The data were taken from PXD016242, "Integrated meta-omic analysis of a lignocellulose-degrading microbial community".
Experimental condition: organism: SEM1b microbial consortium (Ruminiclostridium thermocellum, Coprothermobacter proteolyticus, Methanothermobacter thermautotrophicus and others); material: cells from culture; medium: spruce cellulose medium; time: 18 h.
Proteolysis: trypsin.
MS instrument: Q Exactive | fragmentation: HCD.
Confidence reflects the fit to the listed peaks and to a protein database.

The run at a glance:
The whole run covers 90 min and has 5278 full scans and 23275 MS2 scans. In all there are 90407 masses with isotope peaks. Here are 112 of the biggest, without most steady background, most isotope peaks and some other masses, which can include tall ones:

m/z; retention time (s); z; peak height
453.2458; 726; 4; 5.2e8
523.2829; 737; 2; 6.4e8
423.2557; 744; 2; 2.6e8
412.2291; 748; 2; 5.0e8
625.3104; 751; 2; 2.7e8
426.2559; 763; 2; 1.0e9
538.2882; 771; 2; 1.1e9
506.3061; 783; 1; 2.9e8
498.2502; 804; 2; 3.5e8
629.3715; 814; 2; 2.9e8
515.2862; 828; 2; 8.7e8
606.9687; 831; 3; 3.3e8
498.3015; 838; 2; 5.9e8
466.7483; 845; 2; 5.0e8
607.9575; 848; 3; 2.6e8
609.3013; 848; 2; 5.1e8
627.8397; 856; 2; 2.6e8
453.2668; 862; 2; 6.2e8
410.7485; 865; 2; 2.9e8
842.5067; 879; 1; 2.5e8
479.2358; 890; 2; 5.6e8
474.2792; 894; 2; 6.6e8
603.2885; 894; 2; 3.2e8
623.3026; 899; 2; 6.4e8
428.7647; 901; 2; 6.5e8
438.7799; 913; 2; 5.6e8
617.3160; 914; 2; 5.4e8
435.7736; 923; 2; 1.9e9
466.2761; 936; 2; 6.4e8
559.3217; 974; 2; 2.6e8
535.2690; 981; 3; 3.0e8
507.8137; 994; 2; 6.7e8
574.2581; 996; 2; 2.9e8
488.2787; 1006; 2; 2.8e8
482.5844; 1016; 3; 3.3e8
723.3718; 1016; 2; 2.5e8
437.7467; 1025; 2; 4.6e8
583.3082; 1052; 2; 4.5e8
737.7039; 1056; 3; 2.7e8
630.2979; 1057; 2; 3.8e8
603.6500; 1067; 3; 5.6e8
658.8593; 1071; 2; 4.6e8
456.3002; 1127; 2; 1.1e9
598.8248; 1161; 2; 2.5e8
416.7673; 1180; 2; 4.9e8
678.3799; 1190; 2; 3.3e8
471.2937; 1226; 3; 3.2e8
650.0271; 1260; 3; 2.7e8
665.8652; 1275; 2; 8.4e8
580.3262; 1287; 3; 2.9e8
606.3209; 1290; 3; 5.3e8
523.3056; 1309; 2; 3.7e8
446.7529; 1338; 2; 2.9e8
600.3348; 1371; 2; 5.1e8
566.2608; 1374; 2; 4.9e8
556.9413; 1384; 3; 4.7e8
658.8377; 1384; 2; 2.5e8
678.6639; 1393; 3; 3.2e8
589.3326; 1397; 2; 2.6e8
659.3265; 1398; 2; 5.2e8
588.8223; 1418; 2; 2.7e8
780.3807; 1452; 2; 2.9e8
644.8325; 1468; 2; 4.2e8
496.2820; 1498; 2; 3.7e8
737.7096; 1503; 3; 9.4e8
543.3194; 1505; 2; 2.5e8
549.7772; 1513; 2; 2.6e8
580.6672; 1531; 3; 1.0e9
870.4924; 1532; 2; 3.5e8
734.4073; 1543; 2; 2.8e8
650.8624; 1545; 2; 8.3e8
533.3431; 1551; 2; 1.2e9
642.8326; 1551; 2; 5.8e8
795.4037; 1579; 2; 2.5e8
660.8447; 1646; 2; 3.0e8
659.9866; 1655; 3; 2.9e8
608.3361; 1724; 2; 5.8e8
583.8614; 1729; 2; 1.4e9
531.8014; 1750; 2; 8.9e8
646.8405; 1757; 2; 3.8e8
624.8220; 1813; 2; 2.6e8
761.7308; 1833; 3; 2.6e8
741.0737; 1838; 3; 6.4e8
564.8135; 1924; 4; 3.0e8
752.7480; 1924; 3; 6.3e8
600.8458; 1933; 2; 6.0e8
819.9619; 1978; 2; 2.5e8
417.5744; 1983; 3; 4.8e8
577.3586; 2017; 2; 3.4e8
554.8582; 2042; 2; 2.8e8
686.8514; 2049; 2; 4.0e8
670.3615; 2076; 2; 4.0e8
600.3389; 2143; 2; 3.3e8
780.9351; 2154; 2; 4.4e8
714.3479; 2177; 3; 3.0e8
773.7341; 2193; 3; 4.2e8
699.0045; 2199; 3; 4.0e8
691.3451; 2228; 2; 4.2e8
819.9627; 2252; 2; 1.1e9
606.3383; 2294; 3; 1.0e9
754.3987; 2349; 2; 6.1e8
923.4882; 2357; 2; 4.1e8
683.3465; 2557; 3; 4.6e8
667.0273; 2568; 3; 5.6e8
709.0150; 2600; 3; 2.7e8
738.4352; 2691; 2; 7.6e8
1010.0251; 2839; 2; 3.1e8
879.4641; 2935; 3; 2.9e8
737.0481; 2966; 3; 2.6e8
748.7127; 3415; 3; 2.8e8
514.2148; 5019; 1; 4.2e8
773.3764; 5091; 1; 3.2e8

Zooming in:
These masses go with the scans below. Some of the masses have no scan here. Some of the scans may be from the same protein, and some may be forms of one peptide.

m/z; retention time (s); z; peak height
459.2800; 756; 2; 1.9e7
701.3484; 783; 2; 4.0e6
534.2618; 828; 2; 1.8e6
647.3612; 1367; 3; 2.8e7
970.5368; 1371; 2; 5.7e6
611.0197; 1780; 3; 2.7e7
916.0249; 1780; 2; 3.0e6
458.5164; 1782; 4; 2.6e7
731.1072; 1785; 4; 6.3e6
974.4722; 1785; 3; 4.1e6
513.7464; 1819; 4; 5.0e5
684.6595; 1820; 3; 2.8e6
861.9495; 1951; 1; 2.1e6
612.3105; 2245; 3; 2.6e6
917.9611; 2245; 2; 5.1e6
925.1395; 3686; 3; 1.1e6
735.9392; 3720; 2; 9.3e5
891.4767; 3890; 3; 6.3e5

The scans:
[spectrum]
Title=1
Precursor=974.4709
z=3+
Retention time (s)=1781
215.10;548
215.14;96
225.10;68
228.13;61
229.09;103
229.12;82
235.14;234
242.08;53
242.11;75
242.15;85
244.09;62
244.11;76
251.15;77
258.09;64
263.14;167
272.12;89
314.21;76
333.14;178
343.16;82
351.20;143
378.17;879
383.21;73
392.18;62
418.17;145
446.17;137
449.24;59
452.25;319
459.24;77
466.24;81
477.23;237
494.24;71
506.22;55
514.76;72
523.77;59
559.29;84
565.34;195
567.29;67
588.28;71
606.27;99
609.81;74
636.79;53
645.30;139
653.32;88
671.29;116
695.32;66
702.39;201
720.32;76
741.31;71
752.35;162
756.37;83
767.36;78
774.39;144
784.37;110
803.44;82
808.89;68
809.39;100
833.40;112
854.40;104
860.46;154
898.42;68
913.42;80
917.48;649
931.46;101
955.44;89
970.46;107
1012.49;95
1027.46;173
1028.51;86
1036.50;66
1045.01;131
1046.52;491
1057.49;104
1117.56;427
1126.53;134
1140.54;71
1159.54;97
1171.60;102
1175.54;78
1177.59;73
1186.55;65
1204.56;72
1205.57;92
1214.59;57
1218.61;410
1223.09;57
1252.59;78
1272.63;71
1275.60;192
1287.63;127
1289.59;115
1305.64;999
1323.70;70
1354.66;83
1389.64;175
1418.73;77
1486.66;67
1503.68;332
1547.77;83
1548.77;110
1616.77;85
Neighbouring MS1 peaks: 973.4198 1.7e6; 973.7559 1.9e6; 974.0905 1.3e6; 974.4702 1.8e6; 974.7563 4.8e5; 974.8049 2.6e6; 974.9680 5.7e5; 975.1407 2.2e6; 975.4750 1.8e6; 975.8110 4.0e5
First choice: DVYVENIHSFANNISTAEGGTHLTGFK (99%)
Protein: DNA gyrase subunit B (gyrB, A3DHZ9, Acetivibrio thermocellus)
Fragment ions: 351.20 -> y3, 452.25 -> y4, 565.34 -> y5, 702.39 -> y6, 803.44 -> y7, 860.46 -> y8, 917.48 -> y9, 459.24 -> y9 2+, 1046.52 -> y10, 523.77 -> y10 2+, 1117.56 -> y11, 559.29 -> y11 2+, 1218.61 -> y12, 609.81 -> y12 2+, 1305.64 -> y13, 653.32 -> y13 2+, 1418.73 -> y14, 1045.01 -> y20 2+, 1223.09 -> y23 2+, 1272.63 -> y24 2+, 215.10 -> b2, 378.17 -> b3, 477.23 -> b4, 606.27 -> b5, 720.32 -> b6, 833.40 -> b7, 970.46 -> b8, 1057.49 -> b9, 1204.56 -> b10, 1275.60 -> b11, 1389.64 -> b12, 695.32 -> b12 2+, 1503.68 -> b13, 752.35 -> b13 2+, 1616.77 -> b14, 808.89 -> b14 2+, 1028.51 -> y10-H2O, 514.76 -> y10-H2O 2+, 1287.63 -> y13-H2O, 1036.50 -> y20-NH3 2+, 1214.59 -> y23-NH3 2+, 1186.55 -> b10-H2O, 1486.66 -> b13-NH3, 449.24 -> a4, 215.14 -> internal LT, 225.10 -> internal HS, 228.13 -> internal NI, 229.09 -> internal NN, 229.12 -> internal VE, 235.14 -> internal VY-CO, 244.09 -> internal EN, 251.15 -> internal IH, 263.14 -> internal VY, 343.16 -> internal VEN, 392.18 -> internal YVE, 494.24 -> internal ENIH, 506.22 -> internal YVEN, 809.39 -> b14 2+ isotope, 1205.57 -> b10 isotope

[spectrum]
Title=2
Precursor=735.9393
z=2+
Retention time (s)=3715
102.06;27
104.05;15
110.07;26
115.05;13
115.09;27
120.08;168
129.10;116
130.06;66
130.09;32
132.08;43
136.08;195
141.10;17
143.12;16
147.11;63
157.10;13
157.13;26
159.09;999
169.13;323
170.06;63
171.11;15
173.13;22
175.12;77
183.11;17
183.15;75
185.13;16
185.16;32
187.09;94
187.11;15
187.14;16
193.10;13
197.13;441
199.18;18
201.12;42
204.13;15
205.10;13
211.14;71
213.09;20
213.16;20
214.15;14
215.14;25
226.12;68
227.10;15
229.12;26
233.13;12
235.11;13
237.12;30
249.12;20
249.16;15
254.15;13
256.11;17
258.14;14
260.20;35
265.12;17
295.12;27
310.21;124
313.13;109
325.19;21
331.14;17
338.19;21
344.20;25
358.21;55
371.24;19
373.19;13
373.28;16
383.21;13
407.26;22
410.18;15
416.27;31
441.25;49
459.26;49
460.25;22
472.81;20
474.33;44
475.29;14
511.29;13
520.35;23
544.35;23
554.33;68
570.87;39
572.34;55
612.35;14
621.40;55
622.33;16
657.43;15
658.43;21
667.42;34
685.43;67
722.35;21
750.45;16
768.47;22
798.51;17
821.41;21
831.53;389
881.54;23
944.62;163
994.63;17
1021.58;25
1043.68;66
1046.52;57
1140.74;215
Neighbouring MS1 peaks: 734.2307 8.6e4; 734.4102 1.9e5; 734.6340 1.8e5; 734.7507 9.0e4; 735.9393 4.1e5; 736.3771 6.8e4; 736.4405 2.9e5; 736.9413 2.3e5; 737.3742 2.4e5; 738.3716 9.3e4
First choice: GSWPVLPIFTLLK (99%)
Protein: Phosphoribosylformylglycinamidine cyclo-ligase (purM, A3DEV1, Acetivibrio thermocellus)
Fragment ions: 147.11 -> y1, 260.20 -> y2, 373.28 -> y3, 474.33 -> y4, 621.40 -> y5, 831.53 -> y7, 416.27 -> y7 2+, 944.62 -> y8, 472.81 -> y8 2+, 1043.68 -> y9, 1140.74 -> y10, 570.87 -> y10 2+, 331.14 -> b3, 129.10 -> y1-H2O, 130.09 -> y1-NH3, 407.26 -> y7-H2O 2+, 313.13 -> b3-H2O, 410.18 -> b4-H2O, 622.33 -> b6-H2O, 169.13 -> internal PV-CO, 183.15 -> internal LP-CO, 185.16 -> internal VL-CO, 187.14 -> internal TL-CO, 197.13 -> internal PV, 211.14 -> internal LP, 213.16 -> internal VL, 215.14 -> internal TL, 249.12 -> internal FT, 310.21 -> internal PVL, 358.21 -> internal PIF, 383.21 -> internal WPV, 459.26 -> internal PIFT, 475.29 -> internal IFTL, 520.35 -> internal PVLPI, 572.34 -> internal PIFTL, 667.42 -> internal PVLPIF, 685.43 -> internal PIFTLL, 120.08 -> imm(F), 159.09 -> imm(W)

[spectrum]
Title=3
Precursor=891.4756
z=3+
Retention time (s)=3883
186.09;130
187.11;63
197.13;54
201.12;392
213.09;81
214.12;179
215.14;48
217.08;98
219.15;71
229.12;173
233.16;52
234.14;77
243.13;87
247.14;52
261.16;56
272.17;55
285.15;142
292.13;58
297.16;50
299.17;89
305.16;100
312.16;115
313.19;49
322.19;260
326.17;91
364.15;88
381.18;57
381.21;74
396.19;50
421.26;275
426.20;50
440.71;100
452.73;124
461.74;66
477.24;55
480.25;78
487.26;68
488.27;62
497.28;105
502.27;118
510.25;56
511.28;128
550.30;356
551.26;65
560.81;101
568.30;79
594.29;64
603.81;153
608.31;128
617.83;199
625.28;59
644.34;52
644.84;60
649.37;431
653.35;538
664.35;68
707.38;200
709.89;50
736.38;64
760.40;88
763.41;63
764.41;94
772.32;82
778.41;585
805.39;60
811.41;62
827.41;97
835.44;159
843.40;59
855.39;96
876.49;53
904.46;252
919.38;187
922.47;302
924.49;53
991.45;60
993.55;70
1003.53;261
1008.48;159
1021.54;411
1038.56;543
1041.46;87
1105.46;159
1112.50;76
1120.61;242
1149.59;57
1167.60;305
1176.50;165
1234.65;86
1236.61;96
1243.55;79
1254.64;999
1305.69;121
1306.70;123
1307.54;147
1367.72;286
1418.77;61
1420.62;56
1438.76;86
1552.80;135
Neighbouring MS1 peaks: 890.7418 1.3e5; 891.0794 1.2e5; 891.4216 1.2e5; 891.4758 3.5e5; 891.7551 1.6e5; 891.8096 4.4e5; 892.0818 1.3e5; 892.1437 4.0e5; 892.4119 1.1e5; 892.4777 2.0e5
First choice: VSGGLHGVGASVVNALSEFLEVEVFR (99%)
Protein: DNA gyrase subunit B (gyrB, A3DHZ9, Acetivibrio thermocellus)
Fragment ions: 322.19 -> y2, 421.26 -> y3, 550.30 -> y4, 649.37 -> y5, 778.41 -> y6, 1038.56 -> y8, 1167.60 -> y9, 1254.64 -> y10, 1367.72 -> y11, 1438.76 -> y12, 1552.80 -> y13, 187.11 -> b2, 608.31 -> b7, 707.38 -> b8, 764.41 -> b9, 835.44 -> b10, 922.47 -> b11, 461.74 -> b11 2+, 1021.54 -> b12, 511.28 -> b12 2+, 1120.61 -> b13, 560.81 -> b13 2+, 1234.65 -> b14, 617.83 -> b14 2+, 1305.69 -> b15, 653.35 -> b15 2+, 1418.77 -> b16, 709.89 -> b16 2+, 305.16 -> y2-NH3, 760.40 -> y6-H2O, 1149.59 -> y9-H2O, 1236.61 -> y10-H2O, 904.46 -> b11-H2O, 452.73 -> b11-H2O 2+, 1003.53 -> b12-H2O, 502.27 -> b12-H2O 2+, 644.34 -> b15-H2O 2+, 644.84 -> b15-NH3 2+, 993.55 -> a12, 186.09 -> internal NA, 201.12 -> internal LS, 214.12 -> internal VN, 215.14 -> internal LE-CO, 217.08 -> internal SE, 219.15 -> internal VF-CO, 229.12 -> internal EV, 233.16 -> internal FL-CO, 243.13 -> internal LE, 247.14 -> internal VF, 261.16 -> internal FL, 285.15 -> internal VNA, 299.17 -> internal NAL, 313.19 -> internal VVN, 364.15 -> internal SEF, 477.24 -> internal LSEF, 1306.70 -> b15 isotope

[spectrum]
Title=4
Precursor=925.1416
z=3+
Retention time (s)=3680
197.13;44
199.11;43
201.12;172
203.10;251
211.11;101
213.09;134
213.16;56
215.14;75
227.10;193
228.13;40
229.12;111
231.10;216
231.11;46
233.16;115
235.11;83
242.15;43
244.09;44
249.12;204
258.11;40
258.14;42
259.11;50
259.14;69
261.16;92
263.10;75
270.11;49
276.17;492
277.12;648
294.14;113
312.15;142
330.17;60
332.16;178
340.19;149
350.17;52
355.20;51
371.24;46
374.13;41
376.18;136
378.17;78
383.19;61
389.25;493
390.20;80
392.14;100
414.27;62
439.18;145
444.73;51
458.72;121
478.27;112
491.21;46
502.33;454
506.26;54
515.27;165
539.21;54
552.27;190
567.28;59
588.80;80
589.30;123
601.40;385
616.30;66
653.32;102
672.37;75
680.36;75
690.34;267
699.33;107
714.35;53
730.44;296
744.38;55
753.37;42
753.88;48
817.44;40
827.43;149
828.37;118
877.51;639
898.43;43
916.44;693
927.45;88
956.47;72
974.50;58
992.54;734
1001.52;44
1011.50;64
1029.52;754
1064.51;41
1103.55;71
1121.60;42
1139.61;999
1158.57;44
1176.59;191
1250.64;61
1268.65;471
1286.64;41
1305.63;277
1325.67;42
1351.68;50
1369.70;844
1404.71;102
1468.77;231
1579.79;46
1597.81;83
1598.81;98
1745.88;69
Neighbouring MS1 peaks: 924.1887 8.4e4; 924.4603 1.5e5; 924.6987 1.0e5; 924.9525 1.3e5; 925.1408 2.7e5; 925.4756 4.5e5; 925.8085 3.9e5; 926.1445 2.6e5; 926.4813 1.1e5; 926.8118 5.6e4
First choice: TTFKPDPEIFEVTEFDFEVLLTR (99%)
Protein: DNA gyrase subunit B (gyrB, A3DHZ9, Acetivibrio thermocellus)
Fragment ions: 276.17 -> y2, 389.25 -> y3, 502.33 -> y4, 601.40 -> y5, 730.44 -> y6, 877.51 -> y7, 992.54 -> y8, 1139.61 -> y9, 1268.65 -> y10, 1369.70 -> y11, 1468.77 -> y12, 1597.81 -> y13, 203.10 -> b2, 350.17 -> b3, 478.27 -> b4, 690.34 -> b6, 916.44 -> b8, 458.72 -> b8 2+, 1029.52 -> b9, 515.27 -> b9 2+, 1176.59 -> b10, 588.80 -> b10 2+, 1305.63 -> b11, 653.32 -> b11 2+, 1404.71 -> b12, 753.37 -> b13 2+, 259.14 -> y2-NH3, 371.24 -> y3-H2O, 1121.60 -> y9-H2O, 1250.64 -> y10-H2O, 1351.68 -> y11-H2O, 1579.79 -> y13-H2O, 332.16 -> b3-H2O, 898.43 -> b8-H2O, 1011.50 -> b9-H2O, 506.26 -> b9-H2O 2+, 744.38 -> b13-H2O 2+, 1001.52 -> a9, 197.13 -> internal LT-H2O, 199.11 -> internal PE-CO, 201.12 -> internal VT, 211.11 -> internal EV-H2O, 213.09 -> internal PD, 213.16 -> internal VL, 215.14 -> internal LT, 227.10 -> internal PE, 229.12 -> internal EV, 231.10 -> internal TE, 231.11 -> internal TF-H2O, 233.16 -> internal IF-CO, 235.11 -> internal FD-CO, 249.12 -> internal TF, 259.11 -> internal FE-H2O, 261.16 -> internal IF, 263.10 -> internal FD, 277.12 -> internal FE, 312.15 -> internal EVT-H2O, 330.17 -> internal EVT, 340.19 -> internal PEI, 374.13 -> internal EFD-H2O, 376.18 -> internal FEV, 378.17 -> internal TEF, 390.20 -> internal EIF, 392.14 -> internal EFD, 439.18 -> internal PDPE, 491.21 -> internal DFEV, 539.21 -> internal EFDF, 552.27 -> internal PDPEI, 616.30 -> internal PEIFE, 699.33 -> internal PDPEIF, 753.88 -> b13 2+ isotope, 1598.81 -> y13 isotope

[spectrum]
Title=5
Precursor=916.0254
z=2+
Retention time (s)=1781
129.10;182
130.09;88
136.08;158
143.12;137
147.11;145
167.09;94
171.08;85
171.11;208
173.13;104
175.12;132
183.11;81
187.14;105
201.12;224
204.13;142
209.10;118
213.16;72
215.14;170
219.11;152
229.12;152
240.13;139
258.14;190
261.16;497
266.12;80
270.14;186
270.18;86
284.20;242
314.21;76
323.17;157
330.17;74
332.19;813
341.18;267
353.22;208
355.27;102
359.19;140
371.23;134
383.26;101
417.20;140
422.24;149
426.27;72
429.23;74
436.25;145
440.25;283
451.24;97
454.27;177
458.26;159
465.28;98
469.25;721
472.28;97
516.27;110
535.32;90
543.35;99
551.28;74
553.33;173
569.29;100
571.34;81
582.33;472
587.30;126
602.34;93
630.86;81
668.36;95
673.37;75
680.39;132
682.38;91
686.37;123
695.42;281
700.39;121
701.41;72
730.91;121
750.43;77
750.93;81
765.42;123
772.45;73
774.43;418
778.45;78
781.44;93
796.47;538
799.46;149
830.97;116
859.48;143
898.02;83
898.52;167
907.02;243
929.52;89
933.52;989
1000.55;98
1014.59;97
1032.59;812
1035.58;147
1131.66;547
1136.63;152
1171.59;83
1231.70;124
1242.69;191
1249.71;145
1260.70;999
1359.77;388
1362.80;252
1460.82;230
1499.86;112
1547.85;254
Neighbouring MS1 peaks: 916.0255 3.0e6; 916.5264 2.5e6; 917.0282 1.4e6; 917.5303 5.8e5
First choice: LGISTVEVVHTILHAGGK (99%)
Protein: DNA gyrase subunit B (gyrB, A3DHZ9, Acetivibrio thermocellus)
Fragment ions: 147.11 -> y1, 204.13 -> y2, 261.16 -> y3, 332.19 -> y4, 469.25 -> y5, 582.33 -> y6, 695.42 -> y7, 796.47 -> y8, 933.52 -> y9, 1032.59 -> y10, 1131.66 -> y11, 1260.70 -> y12, 630.86 -> y12 2+, 1359.77 -> y13, 680.39 -> y13 2+, 1460.82 -> y14, 730.91 -> y14 2+, 1547.85 -> y15, 774.43 -> y15 2+, 830.97 -> y16 2+, 859.48 -> y17 2+, 171.11 -> b2, 284.20 -> b3, 371.23 -> b4, 472.28 -> b5, 571.34 -> b6, 700.39 -> b7, 799.46 -> b8, 898.52 -> b9, 1035.58 -> b10, 1136.63 -> b11, 1249.71 -> b12, 1362.80 -> b13, 1499.86 -> b14, 750.43 -> b14 2+, 129.10 -> y1-H2O, 130.09 -> y1-NH3, 778.45 -> y8-H2O, 458.26 -> y9-H2O 2+, 1014.59 -> y10-H2O, 1242.69 -> y12-H2O, 765.42 -> y15-H2O 2+, 353.22 -> b4-H2O, 454.27 -> b5-H2O, 553.33 -> b6-H2O, 682.38 -> b7-H2O, 781.44 -> b8-H2O, 1231.70 -> b12-H2O, 143.12 -> a2, 543.35 -> a6, 907.02 -> p-H2O 2+, 173.13 -> internal IS-CO, 183.11 -> internal IS-H2O, 187.14 -> internal TI-CO, 201.12 -> internal IS, 209.10 -> internal HA, 215.14 -> internal TI, 229.12 -> internal VE, 240.13 -> internal GIS-H2O, 258.14 -> internal GIS, 266.12 -> internal HAG, 330.17 -> internal TVE, 359.19 -> internal GIST, 417.20 -> internal STVE, 429.23 -> internal TVEV, 465.28 -> internal HTIL, 750.93 -> b14 2+ isotope

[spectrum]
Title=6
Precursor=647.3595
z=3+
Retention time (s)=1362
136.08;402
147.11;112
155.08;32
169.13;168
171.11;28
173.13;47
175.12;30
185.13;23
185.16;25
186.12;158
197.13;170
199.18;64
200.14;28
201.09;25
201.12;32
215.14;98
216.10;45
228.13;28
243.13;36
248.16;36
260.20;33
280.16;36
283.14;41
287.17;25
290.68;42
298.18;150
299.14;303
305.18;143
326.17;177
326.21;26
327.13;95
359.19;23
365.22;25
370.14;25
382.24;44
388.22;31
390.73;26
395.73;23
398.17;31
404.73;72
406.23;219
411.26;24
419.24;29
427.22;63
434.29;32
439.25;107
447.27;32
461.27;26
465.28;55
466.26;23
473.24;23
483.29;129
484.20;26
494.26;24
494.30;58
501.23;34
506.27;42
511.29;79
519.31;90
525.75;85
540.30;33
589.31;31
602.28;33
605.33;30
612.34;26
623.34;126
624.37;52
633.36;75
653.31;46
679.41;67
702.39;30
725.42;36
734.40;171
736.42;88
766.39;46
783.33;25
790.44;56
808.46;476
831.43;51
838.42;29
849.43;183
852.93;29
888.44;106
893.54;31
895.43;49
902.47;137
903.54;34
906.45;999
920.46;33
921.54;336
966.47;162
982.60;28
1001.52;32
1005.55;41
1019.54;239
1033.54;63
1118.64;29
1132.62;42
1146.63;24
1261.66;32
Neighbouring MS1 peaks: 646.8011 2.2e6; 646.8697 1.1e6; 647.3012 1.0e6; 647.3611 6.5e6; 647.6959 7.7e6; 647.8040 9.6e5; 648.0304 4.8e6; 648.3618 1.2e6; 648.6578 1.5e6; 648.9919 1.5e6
First choice: GKPVTPVEIIGDTNLTGTK (99%)
Protein: DNA gyrase subunit B (gyrB, A3DHZ9, Acetivibrio thermocellus)
Fragment ions: 147.11 -> y1, 248.16 -> y2, 305.18 -> y3, 406.23 -> y4, 519.31 -> y5, 633.36 -> y6, 734.40 -> y7, 849.43 -> y8, 906.45 -> y9, 1019.54 -> y10, 1132.62 -> y11, 1261.66 -> y12, 186.12 -> b2, 382.24 -> b4, 483.29 -> b5, 290.68 -> b6 2+, 679.41 -> b7, 808.46 -> b8, 404.73 -> b8 2+, 921.54 -> b9, 461.27 -> b9 2+, 287.17 -> y3-H2O, 388.22 -> y4-H2O, 359.19 -> y7-NH3 2+, 888.44 -> y9-H2O, 1001.52 -> y10-H2O, 365.22 -> b4-NH3, 465.28 -> b5-H2O, 466.26 -> b5-NH3, 790.44 -> b8-H2O, 395.73 -> b8-H2O 2+, 903.54 -> b9-H2O, 893.54 -> a9, 169.13 -> internal PV-CO, 171.11 -> internal IG, 173.13 -> internal VT-CO, 197.13 -> internal PV, 200.14 -> internal NL-CO, 201.12 -> internal VT, 215.14 -> internal LT, 216.10 -> internal TN, 228.13 -> internal NL, 243.13 -> internal EI, 280.16 -> internal PVT-H2O, 298.18 -> internal PVT, 326.17 -> internal PVE, 427.22 -> internal TPVE, 439.25 -> internal PVEI, 494.30 -> internal PVTPV, 623.34 -> internal PVTPVE
Likely co-fragmented peptide: YFDLRPAGIIK [z=2] - 260.20 -> y2, 920.46 -> b8, 982.60 -> y9, 1033.54 -> b9, 1146.63 -> b10

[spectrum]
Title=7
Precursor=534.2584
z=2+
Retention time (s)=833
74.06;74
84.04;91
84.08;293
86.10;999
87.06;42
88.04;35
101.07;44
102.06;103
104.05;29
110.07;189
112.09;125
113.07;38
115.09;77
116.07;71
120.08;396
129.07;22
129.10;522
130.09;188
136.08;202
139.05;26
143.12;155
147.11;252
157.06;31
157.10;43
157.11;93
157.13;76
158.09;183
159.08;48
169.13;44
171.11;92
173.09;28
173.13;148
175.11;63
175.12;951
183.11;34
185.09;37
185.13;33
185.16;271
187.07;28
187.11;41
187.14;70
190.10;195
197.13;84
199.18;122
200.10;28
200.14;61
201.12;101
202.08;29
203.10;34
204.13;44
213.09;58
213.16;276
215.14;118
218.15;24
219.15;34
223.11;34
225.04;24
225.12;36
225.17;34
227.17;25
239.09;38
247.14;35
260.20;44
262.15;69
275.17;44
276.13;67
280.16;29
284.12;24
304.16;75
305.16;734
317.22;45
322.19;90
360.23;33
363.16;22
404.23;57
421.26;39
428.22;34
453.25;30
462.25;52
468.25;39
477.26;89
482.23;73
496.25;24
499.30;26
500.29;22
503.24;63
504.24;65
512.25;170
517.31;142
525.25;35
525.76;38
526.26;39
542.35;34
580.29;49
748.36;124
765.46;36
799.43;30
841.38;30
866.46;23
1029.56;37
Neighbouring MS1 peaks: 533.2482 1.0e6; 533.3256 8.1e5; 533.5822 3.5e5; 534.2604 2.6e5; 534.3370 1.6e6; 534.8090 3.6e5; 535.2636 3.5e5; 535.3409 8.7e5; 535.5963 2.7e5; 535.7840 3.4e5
First choice: not identified

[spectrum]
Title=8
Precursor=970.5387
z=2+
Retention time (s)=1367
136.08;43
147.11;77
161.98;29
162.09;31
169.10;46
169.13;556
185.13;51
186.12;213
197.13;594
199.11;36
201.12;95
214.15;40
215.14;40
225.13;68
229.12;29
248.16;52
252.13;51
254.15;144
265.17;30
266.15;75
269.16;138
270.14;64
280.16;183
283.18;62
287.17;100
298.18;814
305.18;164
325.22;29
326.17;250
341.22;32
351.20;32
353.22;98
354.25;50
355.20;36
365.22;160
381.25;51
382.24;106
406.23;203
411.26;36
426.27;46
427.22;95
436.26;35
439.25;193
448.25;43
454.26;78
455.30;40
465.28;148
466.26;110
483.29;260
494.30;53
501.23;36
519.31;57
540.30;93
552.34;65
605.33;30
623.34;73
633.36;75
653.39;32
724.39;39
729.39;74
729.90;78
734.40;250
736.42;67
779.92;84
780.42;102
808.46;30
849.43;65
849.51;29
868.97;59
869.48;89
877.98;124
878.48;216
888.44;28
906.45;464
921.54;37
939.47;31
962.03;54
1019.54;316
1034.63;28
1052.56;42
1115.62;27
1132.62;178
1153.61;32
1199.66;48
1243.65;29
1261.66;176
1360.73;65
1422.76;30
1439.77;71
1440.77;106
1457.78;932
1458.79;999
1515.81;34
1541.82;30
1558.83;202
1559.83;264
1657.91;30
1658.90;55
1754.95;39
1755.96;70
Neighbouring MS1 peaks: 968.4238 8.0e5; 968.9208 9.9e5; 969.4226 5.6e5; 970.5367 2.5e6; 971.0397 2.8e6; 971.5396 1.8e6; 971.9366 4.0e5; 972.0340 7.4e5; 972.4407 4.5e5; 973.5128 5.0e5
Same neutral mass as scan 6, at another charge and at about the same time. Recurring here: scan 6's y5, y6, y7, y8, y9, y10, y11 and y12.
First choice: GKPVTPVEIIGDTNLTGTK (99%)
Protein: DNA gyrase subunit B (gyrB, A3DHZ9, Acetivibrio thermocellus)
Fragment ions: 147.11 -> y1, 248.16 -> y2, 305.18 -> y3, 406.23 -> y4, 519.31 -> y5, 633.36 -> y6, 734.40 -> y7, 849.43 -> y8, 906.45 -> y9, 1019.54 -> y10, 1132.62 -> y11, 1261.66 -> y12, 1360.73 -> y13, 1457.78 -> y14, 729.39 -> y14 2+, 1558.83 -> y15, 779.92 -> y15 2+, 1657.91 -> y16, 1754.95 -> y17, 877.98 -> y17 2+, 186.12 -> b2, 283.18 -> b3, 382.24 -> b4, 483.29 -> b5, 808.46 -> b8, 921.54 -> b9, 1034.63 -> b10, 287.17 -> y3-H2O, 888.44 -> y9-H2O, 1243.65 -> y12-H2O, 1439.77 -> y14-H2O, 868.97 -> y17-H2O 2+, 169.10 -> b2-NH3, 265.17 -> b3-H2O, 266.15 -> b3-NH3, 365.22 -> b4-NH3, 465.28 -> b5-H2O, 466.26 -> b5-NH3, 354.25 -> a4, 455.30 -> a5, 962.03 -> p-NH3 2+, 169.13 -> internal PV-CO, 197.13 -> internal PV, 199.11 -> internal TP, 201.12 -> internal VT, 215.14 -> internal LT, 229.12 -> internal VE, 280.16 -> internal PVT-H2O, 298.18 -> internal PVT, 325.22 -> internal KPV, 326.17 -> internal PVE, 426.27 -> internal KPVT, 427.22 -> internal TPVE, 439.25 -> internal PVEI, 494.30 -> internal PVTPV, 552.34 -> internal PVEII, 623.34 -> internal PVTPVE, 729.90 -> y14 2+ isotope, 780.42 -> y15 2+ isotope, 869.48 -> y17-H2O 2+ isotope, 878.48 -> y17 2+ isotope, 1440.77 -> y14-H2O isotope, 1458.79 -> y14 isotope, 1559.83 -> y15 isotope, 1658.90 -> y16 isotope, 1755.96 -> y17 isotope

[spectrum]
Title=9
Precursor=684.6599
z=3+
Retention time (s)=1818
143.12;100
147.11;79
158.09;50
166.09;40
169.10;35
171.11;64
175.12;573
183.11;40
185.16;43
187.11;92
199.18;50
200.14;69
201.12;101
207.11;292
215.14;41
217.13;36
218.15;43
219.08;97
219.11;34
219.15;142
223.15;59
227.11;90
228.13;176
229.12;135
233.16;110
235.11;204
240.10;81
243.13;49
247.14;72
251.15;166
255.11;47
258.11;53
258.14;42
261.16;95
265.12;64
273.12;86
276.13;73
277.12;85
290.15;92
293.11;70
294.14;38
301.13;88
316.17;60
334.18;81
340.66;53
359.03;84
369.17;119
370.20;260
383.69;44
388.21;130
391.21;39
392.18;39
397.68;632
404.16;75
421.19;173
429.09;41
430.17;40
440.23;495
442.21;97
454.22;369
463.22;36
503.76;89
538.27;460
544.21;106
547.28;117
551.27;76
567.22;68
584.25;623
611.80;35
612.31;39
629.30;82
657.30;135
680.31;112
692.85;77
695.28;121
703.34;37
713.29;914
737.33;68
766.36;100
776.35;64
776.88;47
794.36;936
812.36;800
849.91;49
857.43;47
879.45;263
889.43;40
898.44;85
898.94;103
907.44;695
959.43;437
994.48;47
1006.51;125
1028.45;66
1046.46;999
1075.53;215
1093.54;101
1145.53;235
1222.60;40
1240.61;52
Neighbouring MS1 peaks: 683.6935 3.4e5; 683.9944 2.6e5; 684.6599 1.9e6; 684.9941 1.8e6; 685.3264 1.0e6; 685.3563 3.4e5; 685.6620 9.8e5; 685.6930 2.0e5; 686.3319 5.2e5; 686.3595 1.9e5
First choice: HLHYEGGIVSFVEYMDR (99%)
Protein: DNA gyrase subunit B (gyrB, A3DHZ9, Acetivibrio thermocellus)
Fragment ions: 175.12 -> y1, 290.15 -> y2, 421.19 -> y3, 584.25 -> y4, 713.29 -> y5, 812.36 -> y6, 959.43 -> y7, 1046.46 -> y8, 1145.53 -> y9, 251.15 -> b2, 388.21 -> b3, 551.27 -> b4, 680.31 -> b5, 340.66 -> b5 2+, 737.33 -> b6, 369.17 -> b6 2+, 794.36 -> b7, 397.68 -> b7 2+, 907.44 -> b8, 454.22 -> b8 2+, 1006.51 -> b9, 503.76 -> b9 2+, 1093.54 -> b10, 547.28 -> b10 2+, 1240.61 -> b11, 158.09 -> y1-NH3, 273.12 -> y2-NH3, 404.16 -> y3-NH3, 567.22 -> y4-NH3, 695.28 -> y5-H2O, 1028.45 -> y8-H2O, 370.20 -> b3-H2O, 776.35 -> b7-H2O, 889.43 -> b8-H2O, 1075.53 -> b10-H2O, 538.27 -> b10-H2O 2+, 1222.60 -> b11-H2O, 611.80 -> b11-H2O 2+, 223.15 -> a2, 766.36 -> a7, 879.45 -> a8, 143.12 -> internal GI-CO, 169.10 -> internal VS-H2O, 171.11 -> internal GI, 187.11 -> internal VS, 201.12 -> internal VE-CO, 207.11 -> internal SF-CO, 219.15 -> internal FV-CO, 228.13 -> internal GGI, 229.12 -> internal VE, 235.11 -> internal SF, 247.14 -> internal FV, 265.12 -> internal YE-CO, 293.11 -> internal YE, 301.13 -> internal HY, 316.17 -> internal VSF-H2O, 334.18 -> internal VSF, 392.18 -> internal VEY, 430.17 -> internal HYE, 463.22 -> internal SFVE, 612.31 -> b11-H2O 2+ isotope

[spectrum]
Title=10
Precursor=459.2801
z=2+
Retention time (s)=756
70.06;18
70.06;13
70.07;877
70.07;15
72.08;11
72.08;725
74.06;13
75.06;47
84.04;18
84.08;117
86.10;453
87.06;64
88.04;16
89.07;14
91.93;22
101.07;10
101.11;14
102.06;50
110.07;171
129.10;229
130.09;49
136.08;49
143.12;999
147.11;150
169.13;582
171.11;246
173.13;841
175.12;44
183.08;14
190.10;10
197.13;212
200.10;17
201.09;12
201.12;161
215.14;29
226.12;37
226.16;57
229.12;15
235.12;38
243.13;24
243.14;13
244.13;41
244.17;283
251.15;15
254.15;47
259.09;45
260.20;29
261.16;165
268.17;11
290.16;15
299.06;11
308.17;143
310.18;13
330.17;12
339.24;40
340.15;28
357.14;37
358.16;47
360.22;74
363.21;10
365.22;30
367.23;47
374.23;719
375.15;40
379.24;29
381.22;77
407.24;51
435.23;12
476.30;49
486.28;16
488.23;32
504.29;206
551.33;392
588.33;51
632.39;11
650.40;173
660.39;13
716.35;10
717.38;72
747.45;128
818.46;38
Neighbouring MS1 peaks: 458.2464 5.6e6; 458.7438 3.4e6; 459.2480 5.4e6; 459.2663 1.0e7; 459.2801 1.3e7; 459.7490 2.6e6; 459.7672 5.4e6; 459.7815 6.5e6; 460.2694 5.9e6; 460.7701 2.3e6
First choice: GIPVGIHPK (99%)
Protein: DNA gyrase subunit B (gyrB, A3DHZ9, Acetivibrio thermocellus)
Fragment ions: 147.11 -> y1, 244.17 -> y2, 381.22 -> y3, 551.33 -> y5, 650.40 -> y6, 747.45 -> y7, 374.23 -> y7 2+, 171.11 -> b2, 268.17 -> b3, 367.23 -> b4, 129.10 -> y1-H2O, 130.09 -> y1-NH3, 226.16 -> y2-H2O, 363.21 -> y3-H2O, 476.30 -> y4-H2O, 143.12 -> a2, 339.24 -> a4, 169.13 -> internal PV-CO, 197.13 -> internal PV, 235.12 -> internal HP, 251.15 -> internal IH, 254.15 -> internal PVG, 308.17 -> internal GIH, 407.24 -> internal VGIH, 504.29 -> internal PVGIH, 70.07 -> imm(P), 72.08 -> imm(V), 84.08 -> imm(K-NH3), 86.10 -> imm(L/I), 101.11 -> imm(K), 110.07 -> imm(H)

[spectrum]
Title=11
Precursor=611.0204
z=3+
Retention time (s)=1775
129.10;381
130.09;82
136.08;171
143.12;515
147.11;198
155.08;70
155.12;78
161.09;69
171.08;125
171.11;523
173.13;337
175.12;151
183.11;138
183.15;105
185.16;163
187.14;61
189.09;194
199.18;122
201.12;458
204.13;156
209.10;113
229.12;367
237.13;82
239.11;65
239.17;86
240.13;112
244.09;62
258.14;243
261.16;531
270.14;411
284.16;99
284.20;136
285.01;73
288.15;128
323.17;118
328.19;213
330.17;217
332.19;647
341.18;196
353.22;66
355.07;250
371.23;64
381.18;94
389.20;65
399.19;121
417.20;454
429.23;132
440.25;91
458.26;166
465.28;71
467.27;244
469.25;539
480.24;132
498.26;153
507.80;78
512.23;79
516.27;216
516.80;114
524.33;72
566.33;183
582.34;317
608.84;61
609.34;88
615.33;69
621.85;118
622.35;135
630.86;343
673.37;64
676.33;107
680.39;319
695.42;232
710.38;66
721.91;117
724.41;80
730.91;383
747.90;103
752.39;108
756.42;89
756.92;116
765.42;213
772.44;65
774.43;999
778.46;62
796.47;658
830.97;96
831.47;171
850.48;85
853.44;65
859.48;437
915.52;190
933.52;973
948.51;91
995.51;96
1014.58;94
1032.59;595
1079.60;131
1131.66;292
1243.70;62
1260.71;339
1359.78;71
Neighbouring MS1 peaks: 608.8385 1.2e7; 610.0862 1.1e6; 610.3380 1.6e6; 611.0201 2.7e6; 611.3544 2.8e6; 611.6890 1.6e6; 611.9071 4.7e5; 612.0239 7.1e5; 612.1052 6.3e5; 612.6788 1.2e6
Same neutral mass as scan 5, at another charge and at about the same time. Recurring here: scan 5's y12, y12 2+, y13, y13 2+, y14 2+, y15 2+, y16 2+ and y17 2+.
First choice: LGISTVEVVHTILHAGGK (99%)
Protein: DNA gyrase subunit B (gyrB, A3DHZ9, Acetivibrio thermocellus)
Fragment ions: 147.11 -> y1, 204.13 -> y2, 261.16 -> y3, 332.19 -> y4, 469.25 -> y5, 582.34 -> y6, 695.42 -> y7, 796.47 -> y8, 933.52 -> y9, 467.27 -> y9 2+, 1032.59 -> y10, 516.80 -> y10 2+, 1131.66 -> y11, 566.33 -> y11 2+, 1260.71 -> y12, 630.86 -> y12 2+, 1359.78 -> y13, 680.39 -> y13 2+, 730.91 -> y14 2+, 774.43 -> y15 2+, 830.97 -> y16 2+, 859.48 -> y17 2+, 171.11 -> b2, 284.20 -> b3, 371.23 -> b4, 129.10 -> y1-H2O, 130.09 -> y1-NH3, 778.46 -> y8-H2O, 915.52 -> y9-H2O, 458.26 -> y9-H2O 2+, 1014.58 -> y10-H2O, 507.80 -> y10-H2O 2+, 621.85 -> y12-H2O 2+, 721.91 -> y14-H2O 2+, 765.42 -> y15-H2O 2+, 850.48 -> y17-H2O 2+, 353.22 -> b4-H2O, 143.12 -> a2, 161.09 -> internal ST-CO, 171.08 -> internal ST-H2O, 173.13 -> internal IS-CO, 183.11 -> internal IS-H2O, 189.09 -> internal ST, 201.12 -> internal IS, 209.10 -> internal HA, 229.12 -> internal VE, 237.13 -> internal VH, 239.11 -> internal HT, 240.13 -> internal GIS-H2O, 258.14 -> internal GIS, 270.14 -> internal STV-H2O, 288.15 -> internal STV, 328.19 -> internal VEV, 330.17 -> internal TVE, 417.20 -> internal STVE, 429.23 -> internal TVEV, 465.28 -> internal HTIL, 622.35 -> y12-H2O 2+ isotope, 831.47 -> y16 2+ isotope

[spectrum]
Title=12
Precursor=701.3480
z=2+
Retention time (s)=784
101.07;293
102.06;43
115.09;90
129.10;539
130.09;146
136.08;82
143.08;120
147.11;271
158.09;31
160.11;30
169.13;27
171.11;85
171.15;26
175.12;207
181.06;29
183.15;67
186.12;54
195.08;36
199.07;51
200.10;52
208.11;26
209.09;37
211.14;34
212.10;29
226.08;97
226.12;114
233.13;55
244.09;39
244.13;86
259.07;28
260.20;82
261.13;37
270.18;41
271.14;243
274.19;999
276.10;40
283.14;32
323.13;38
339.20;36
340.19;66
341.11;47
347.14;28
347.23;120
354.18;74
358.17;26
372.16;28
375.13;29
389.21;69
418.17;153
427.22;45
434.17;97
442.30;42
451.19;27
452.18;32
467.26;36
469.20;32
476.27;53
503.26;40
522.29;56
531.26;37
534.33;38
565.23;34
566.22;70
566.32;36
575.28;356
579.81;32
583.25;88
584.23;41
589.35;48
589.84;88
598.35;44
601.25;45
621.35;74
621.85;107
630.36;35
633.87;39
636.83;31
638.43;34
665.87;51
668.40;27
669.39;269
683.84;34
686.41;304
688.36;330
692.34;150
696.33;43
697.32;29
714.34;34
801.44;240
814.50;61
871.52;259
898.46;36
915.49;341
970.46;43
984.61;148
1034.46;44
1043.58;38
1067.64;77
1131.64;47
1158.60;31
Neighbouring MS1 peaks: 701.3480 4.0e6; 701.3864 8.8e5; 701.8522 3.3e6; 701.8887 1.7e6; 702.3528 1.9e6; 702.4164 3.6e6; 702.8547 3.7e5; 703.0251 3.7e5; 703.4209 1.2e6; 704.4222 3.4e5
First choice: ENDKNLLGEDVR (90%)
Protein: DNA gyrase subunit B (gyrB, A3DHZ9, Acetivibrio thermocellus)
Fragment ions: 175.12 -> y1, 274.19 -> y2, 389.21 -> y3, 575.28 -> y5, 688.36 -> y6, 801.44 -> y7, 915.49 -> y8, 1043.58 -> y9, 522.29 -> y9 2+, 1158.60 -> y10, 579.81 -> y10 2+, 636.83 -> y11 2+, 244.09 -> b2, 601.25 -> b5, 714.34 -> b6, 158.09 -> y1-NH3, 898.46 -> y8-NH3, 226.08 -> b2-H2O, 341.11 -> b3-H2O, 469.20 -> b4-H2O, 583.25 -> b5-H2O, 584.23 -> b5-NH3, 696.33 -> b6-H2O, 697.32 -> b6-NH3, 102.06 -> a1, 692.34 -> p-H2O 2+, 358.17 -> internal NDK
Likely co-fragmented peptide: AAQM[Oxidation]LGKPIESLK [z=2] - 143.08 -> b2, 147.11 -> y1, 260.20 -> y2, 271.14 -> b3, 347.23 -> y3, 418.17 -> b4, 476.27 -> y4, 531.26 -> b5, 589.35 -> y5, 686.41 -> y6, 814.50 -> y7, 871.52 -> y8, 984.61 -> y9, 1131.64 -> y10

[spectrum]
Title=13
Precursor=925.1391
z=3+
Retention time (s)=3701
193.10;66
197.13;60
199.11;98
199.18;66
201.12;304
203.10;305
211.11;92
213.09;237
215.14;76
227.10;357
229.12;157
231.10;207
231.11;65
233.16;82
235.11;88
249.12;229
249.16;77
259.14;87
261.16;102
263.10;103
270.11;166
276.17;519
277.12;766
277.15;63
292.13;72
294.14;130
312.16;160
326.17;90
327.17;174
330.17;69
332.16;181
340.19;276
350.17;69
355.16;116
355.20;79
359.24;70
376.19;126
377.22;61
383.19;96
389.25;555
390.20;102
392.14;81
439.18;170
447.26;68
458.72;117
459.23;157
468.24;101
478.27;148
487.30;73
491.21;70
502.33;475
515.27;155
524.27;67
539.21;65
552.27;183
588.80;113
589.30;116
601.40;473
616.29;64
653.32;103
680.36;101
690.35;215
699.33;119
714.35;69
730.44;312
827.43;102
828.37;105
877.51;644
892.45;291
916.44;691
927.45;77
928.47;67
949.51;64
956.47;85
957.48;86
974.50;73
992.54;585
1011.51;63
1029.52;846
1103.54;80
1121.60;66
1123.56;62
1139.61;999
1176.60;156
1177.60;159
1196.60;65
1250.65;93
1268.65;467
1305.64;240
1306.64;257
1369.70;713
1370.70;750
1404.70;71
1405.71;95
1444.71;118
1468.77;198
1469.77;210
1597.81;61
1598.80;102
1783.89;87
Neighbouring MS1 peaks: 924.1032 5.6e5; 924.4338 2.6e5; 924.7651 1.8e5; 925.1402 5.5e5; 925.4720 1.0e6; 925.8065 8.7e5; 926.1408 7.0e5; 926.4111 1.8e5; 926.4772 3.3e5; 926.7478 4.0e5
The same precursor as scan 4 and at about the same time. Recurring here: that scan's y6, y7, y8, y9, y10, y11, y12 and y13.
First choice: TTFKPDPEIFEVTEFDFEVLLTR (99%)
Protein: DNA gyrase subunit B (gyrB, A3DHZ9, Acetivibrio thermocellus)
Fragment ions: 276.17 -> y2, 389.25 -> y3, 502.33 -> y4, 601.40 -> y5, 730.44 -> y6, 877.51 -> y7, 992.54 -> y8, 1139.61 -> y9, 1268.65 -> y10, 1369.70 -> y11, 1468.77 -> y12, 1597.81 -> y13, 203.10 -> b2, 350.17 -> b3, 478.27 -> b4, 690.35 -> b6, 916.44 -> b8, 458.72 -> b8 2+, 1029.52 -> b9, 515.27 -> b9 2+, 1176.60 -> b10, 588.80 -> b10 2+, 1305.64 -> b11, 653.32 -> b11 2+, 1404.70 -> b12, 259.14 -> y2-NH3, 1121.60 -> y9-H2O, 1250.65 -> y10-H2O, 332.16 -> b3-H2O, 1011.51 -> b9-H2O, 197.13 -> internal LT-H2O, 199.11 -> internal PE-CO, 201.12 -> internal VT, 211.11 -> internal EV-H2O, 213.09 -> internal PD, 215.14 -> internal LT, 227.10 -> internal PE, 229.12 -> internal EV, 231.10 -> internal TE, 231.11 -> internal TF-H2O, 233.16 -> internal IF-CO, 235.11 -> internal FD-CO, 249.12 -> internal TF, 261.16 -> internal IF, 263.10 -> internal FD, 277.12 -> internal FE, 312.16 -> internal EVT-H2O, 330.17 -> internal EVT, 340.19 -> internal PEI, 376.19 -> internal FEV, 377.22 -> internal TFK, 390.20 -> internal EIF, 392.14 -> internal EFD, 439.18 -> internal PDPE, 491.21 -> internal DFEV, 539.21 -> internal EFDF, 552.27 -> internal PDPEI, 616.29 -> internal PEIFE, 699.33 -> internal PDPEIF, 589.30 -> b10 2+ isotope, 1177.60 -> b10 isotope, 1306.64 -> b11 isotope, 1370.70 -> y11 isotope, 1405.71 -> b12 isotope, 1469.77 -> y12 isotope, 1598.80 -> y13 isotope

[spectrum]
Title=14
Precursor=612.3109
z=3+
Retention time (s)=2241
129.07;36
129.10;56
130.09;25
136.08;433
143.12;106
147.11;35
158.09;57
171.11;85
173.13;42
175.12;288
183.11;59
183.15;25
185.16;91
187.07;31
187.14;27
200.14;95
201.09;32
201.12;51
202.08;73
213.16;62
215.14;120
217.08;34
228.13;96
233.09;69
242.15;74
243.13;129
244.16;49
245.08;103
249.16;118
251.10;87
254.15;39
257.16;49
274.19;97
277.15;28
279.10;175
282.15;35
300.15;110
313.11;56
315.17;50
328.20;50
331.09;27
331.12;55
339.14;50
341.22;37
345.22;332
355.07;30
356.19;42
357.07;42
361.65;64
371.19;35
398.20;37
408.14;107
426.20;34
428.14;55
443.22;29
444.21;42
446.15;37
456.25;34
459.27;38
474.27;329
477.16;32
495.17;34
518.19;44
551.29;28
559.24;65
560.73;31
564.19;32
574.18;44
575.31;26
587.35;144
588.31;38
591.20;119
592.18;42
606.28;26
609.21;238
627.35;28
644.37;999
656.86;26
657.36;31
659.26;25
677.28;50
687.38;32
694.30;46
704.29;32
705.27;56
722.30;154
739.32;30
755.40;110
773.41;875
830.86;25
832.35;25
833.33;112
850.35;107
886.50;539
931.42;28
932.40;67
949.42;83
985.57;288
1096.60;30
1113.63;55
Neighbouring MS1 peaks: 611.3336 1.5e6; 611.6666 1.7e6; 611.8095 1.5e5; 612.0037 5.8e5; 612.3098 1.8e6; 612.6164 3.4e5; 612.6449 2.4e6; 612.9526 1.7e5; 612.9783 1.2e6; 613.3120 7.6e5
First choice: YDESNIQVLEGLEAVR (99%)
Protein: DNA gyrase subunit B (gyrB, A3DHZ9, Acetivibrio thermocellus)
Fragment ions: 175.12 -> y1, 274.19 -> y2, 345.22 -> y3, 474.27 -> y4, 587.35 -> y5, 644.37 -> y6, 773.41 -> y7, 886.50 -> y8, 985.57 -> y9, 1113.63 -> y10, 279.10 -> b2, 408.14 -> b3, 495.17 -> b4, 609.21 -> b5, 722.30 -> b6, 850.35 -> b7, 949.42 -> b8, 158.09 -> y1-NH3, 257.16 -> y2-NH3, 328.20 -> y3-NH3, 456.25 -> y4-H2O, 627.35 -> y6-NH3, 755.40 -> y7-H2O, 1096.60 -> y10-NH3, 477.16 -> b4-H2O, 591.20 -> b5-H2O, 592.18 -> b5-NH3, 704.29 -> b6-H2O, 705.27 -> b6-NH3, 832.35 -> b7-H2O, 833.33 -> b7-NH3, 931.42 -> b8-H2O, 932.40 -> b8-NH3, 251.10 -> a2, 694.30 -> a6, 143.12 -> internal GL-CO, 171.11 -> internal GL, 185.16 -> internal VL-CO, 187.07 -> internal EG, 200.14 -> internal NI-CO, 201.09 -> internal EA, 202.08 -> internal SN, 213.16 -> internal VL, 215.14 -> internal LE-CO, 217.08 -> internal ES, 228.13 -> internal NI, 242.15 -> internal IQ, 243.13 -> internal LE, 245.08 -> internal DE, 282.15 -> internal LEG-H2O, 300.15 -> internal LEG, 313.11 -> internal ESN-H2O, 315.17 -> internal SNI, 331.12 -> internal ESN, 341.22 -> internal IQV, 356.19 -> internal NIQ, 371.19 -> internal GLEA, 443.22 -> internal SNIQ, 444.21 -> internal ESNI, 446.15 -> internal DESN, 136.08 -> imm(Y)

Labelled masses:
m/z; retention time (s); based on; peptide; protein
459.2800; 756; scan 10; GIPVGIHPK; gyrB
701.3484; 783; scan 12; ENDKNLLGEDVR; gyrB
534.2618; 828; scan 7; unknown; -
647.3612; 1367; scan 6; GKPVTPVEIIGDTNLTGTK; gyrB
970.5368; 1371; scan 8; GKPVTPVEIIGDTNLTGTK; gyrB
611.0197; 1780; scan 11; LGISTVEVVHTILHAGGK; gyrB
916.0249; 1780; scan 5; LGISTVEVVHTILHAGGK; gyrB
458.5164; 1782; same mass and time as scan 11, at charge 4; LGISTVEVVHTILHAGGK; gyrB
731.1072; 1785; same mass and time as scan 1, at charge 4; DVYVENIHSFANNISTAEGGTHLTGFK; gyrB
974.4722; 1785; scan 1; DVYVENIHSFANNISTAEGGTHLTGFK; gyrB
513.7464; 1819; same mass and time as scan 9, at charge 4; HLHYEGGIVSFVEYMDR; gyrB
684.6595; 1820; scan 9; HLHYEGGIVSFVEYMDR; gyrB
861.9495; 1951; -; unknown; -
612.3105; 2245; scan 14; YDESNIQVLEGLEAVR; gyrB
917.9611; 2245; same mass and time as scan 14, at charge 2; YDESNIQVLEGLEAVR; gyrB
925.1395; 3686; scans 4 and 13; TTFKPDPEIFEVTEFDFEVLLTR; gyrB
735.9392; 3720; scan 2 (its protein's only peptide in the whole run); GSWPVLPIFTLLK; purM (rests on one peptide)
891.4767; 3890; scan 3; VSGGLHGVGASVVNALSEFLEVEVFR; gyrB

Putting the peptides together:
- Scans 1, 3, 4, 5, 6, 8, 9, 10, 11, 12, 13 and 14: 9 peptides of DNA gyrase subunit B (gyrB, A3DHZ9, Acetivibrio thermocellus). These scans cover residues 11-26, 82-108, 116-141, 153-194, 221-237, 266-292 and 311-322 of its 641 residues.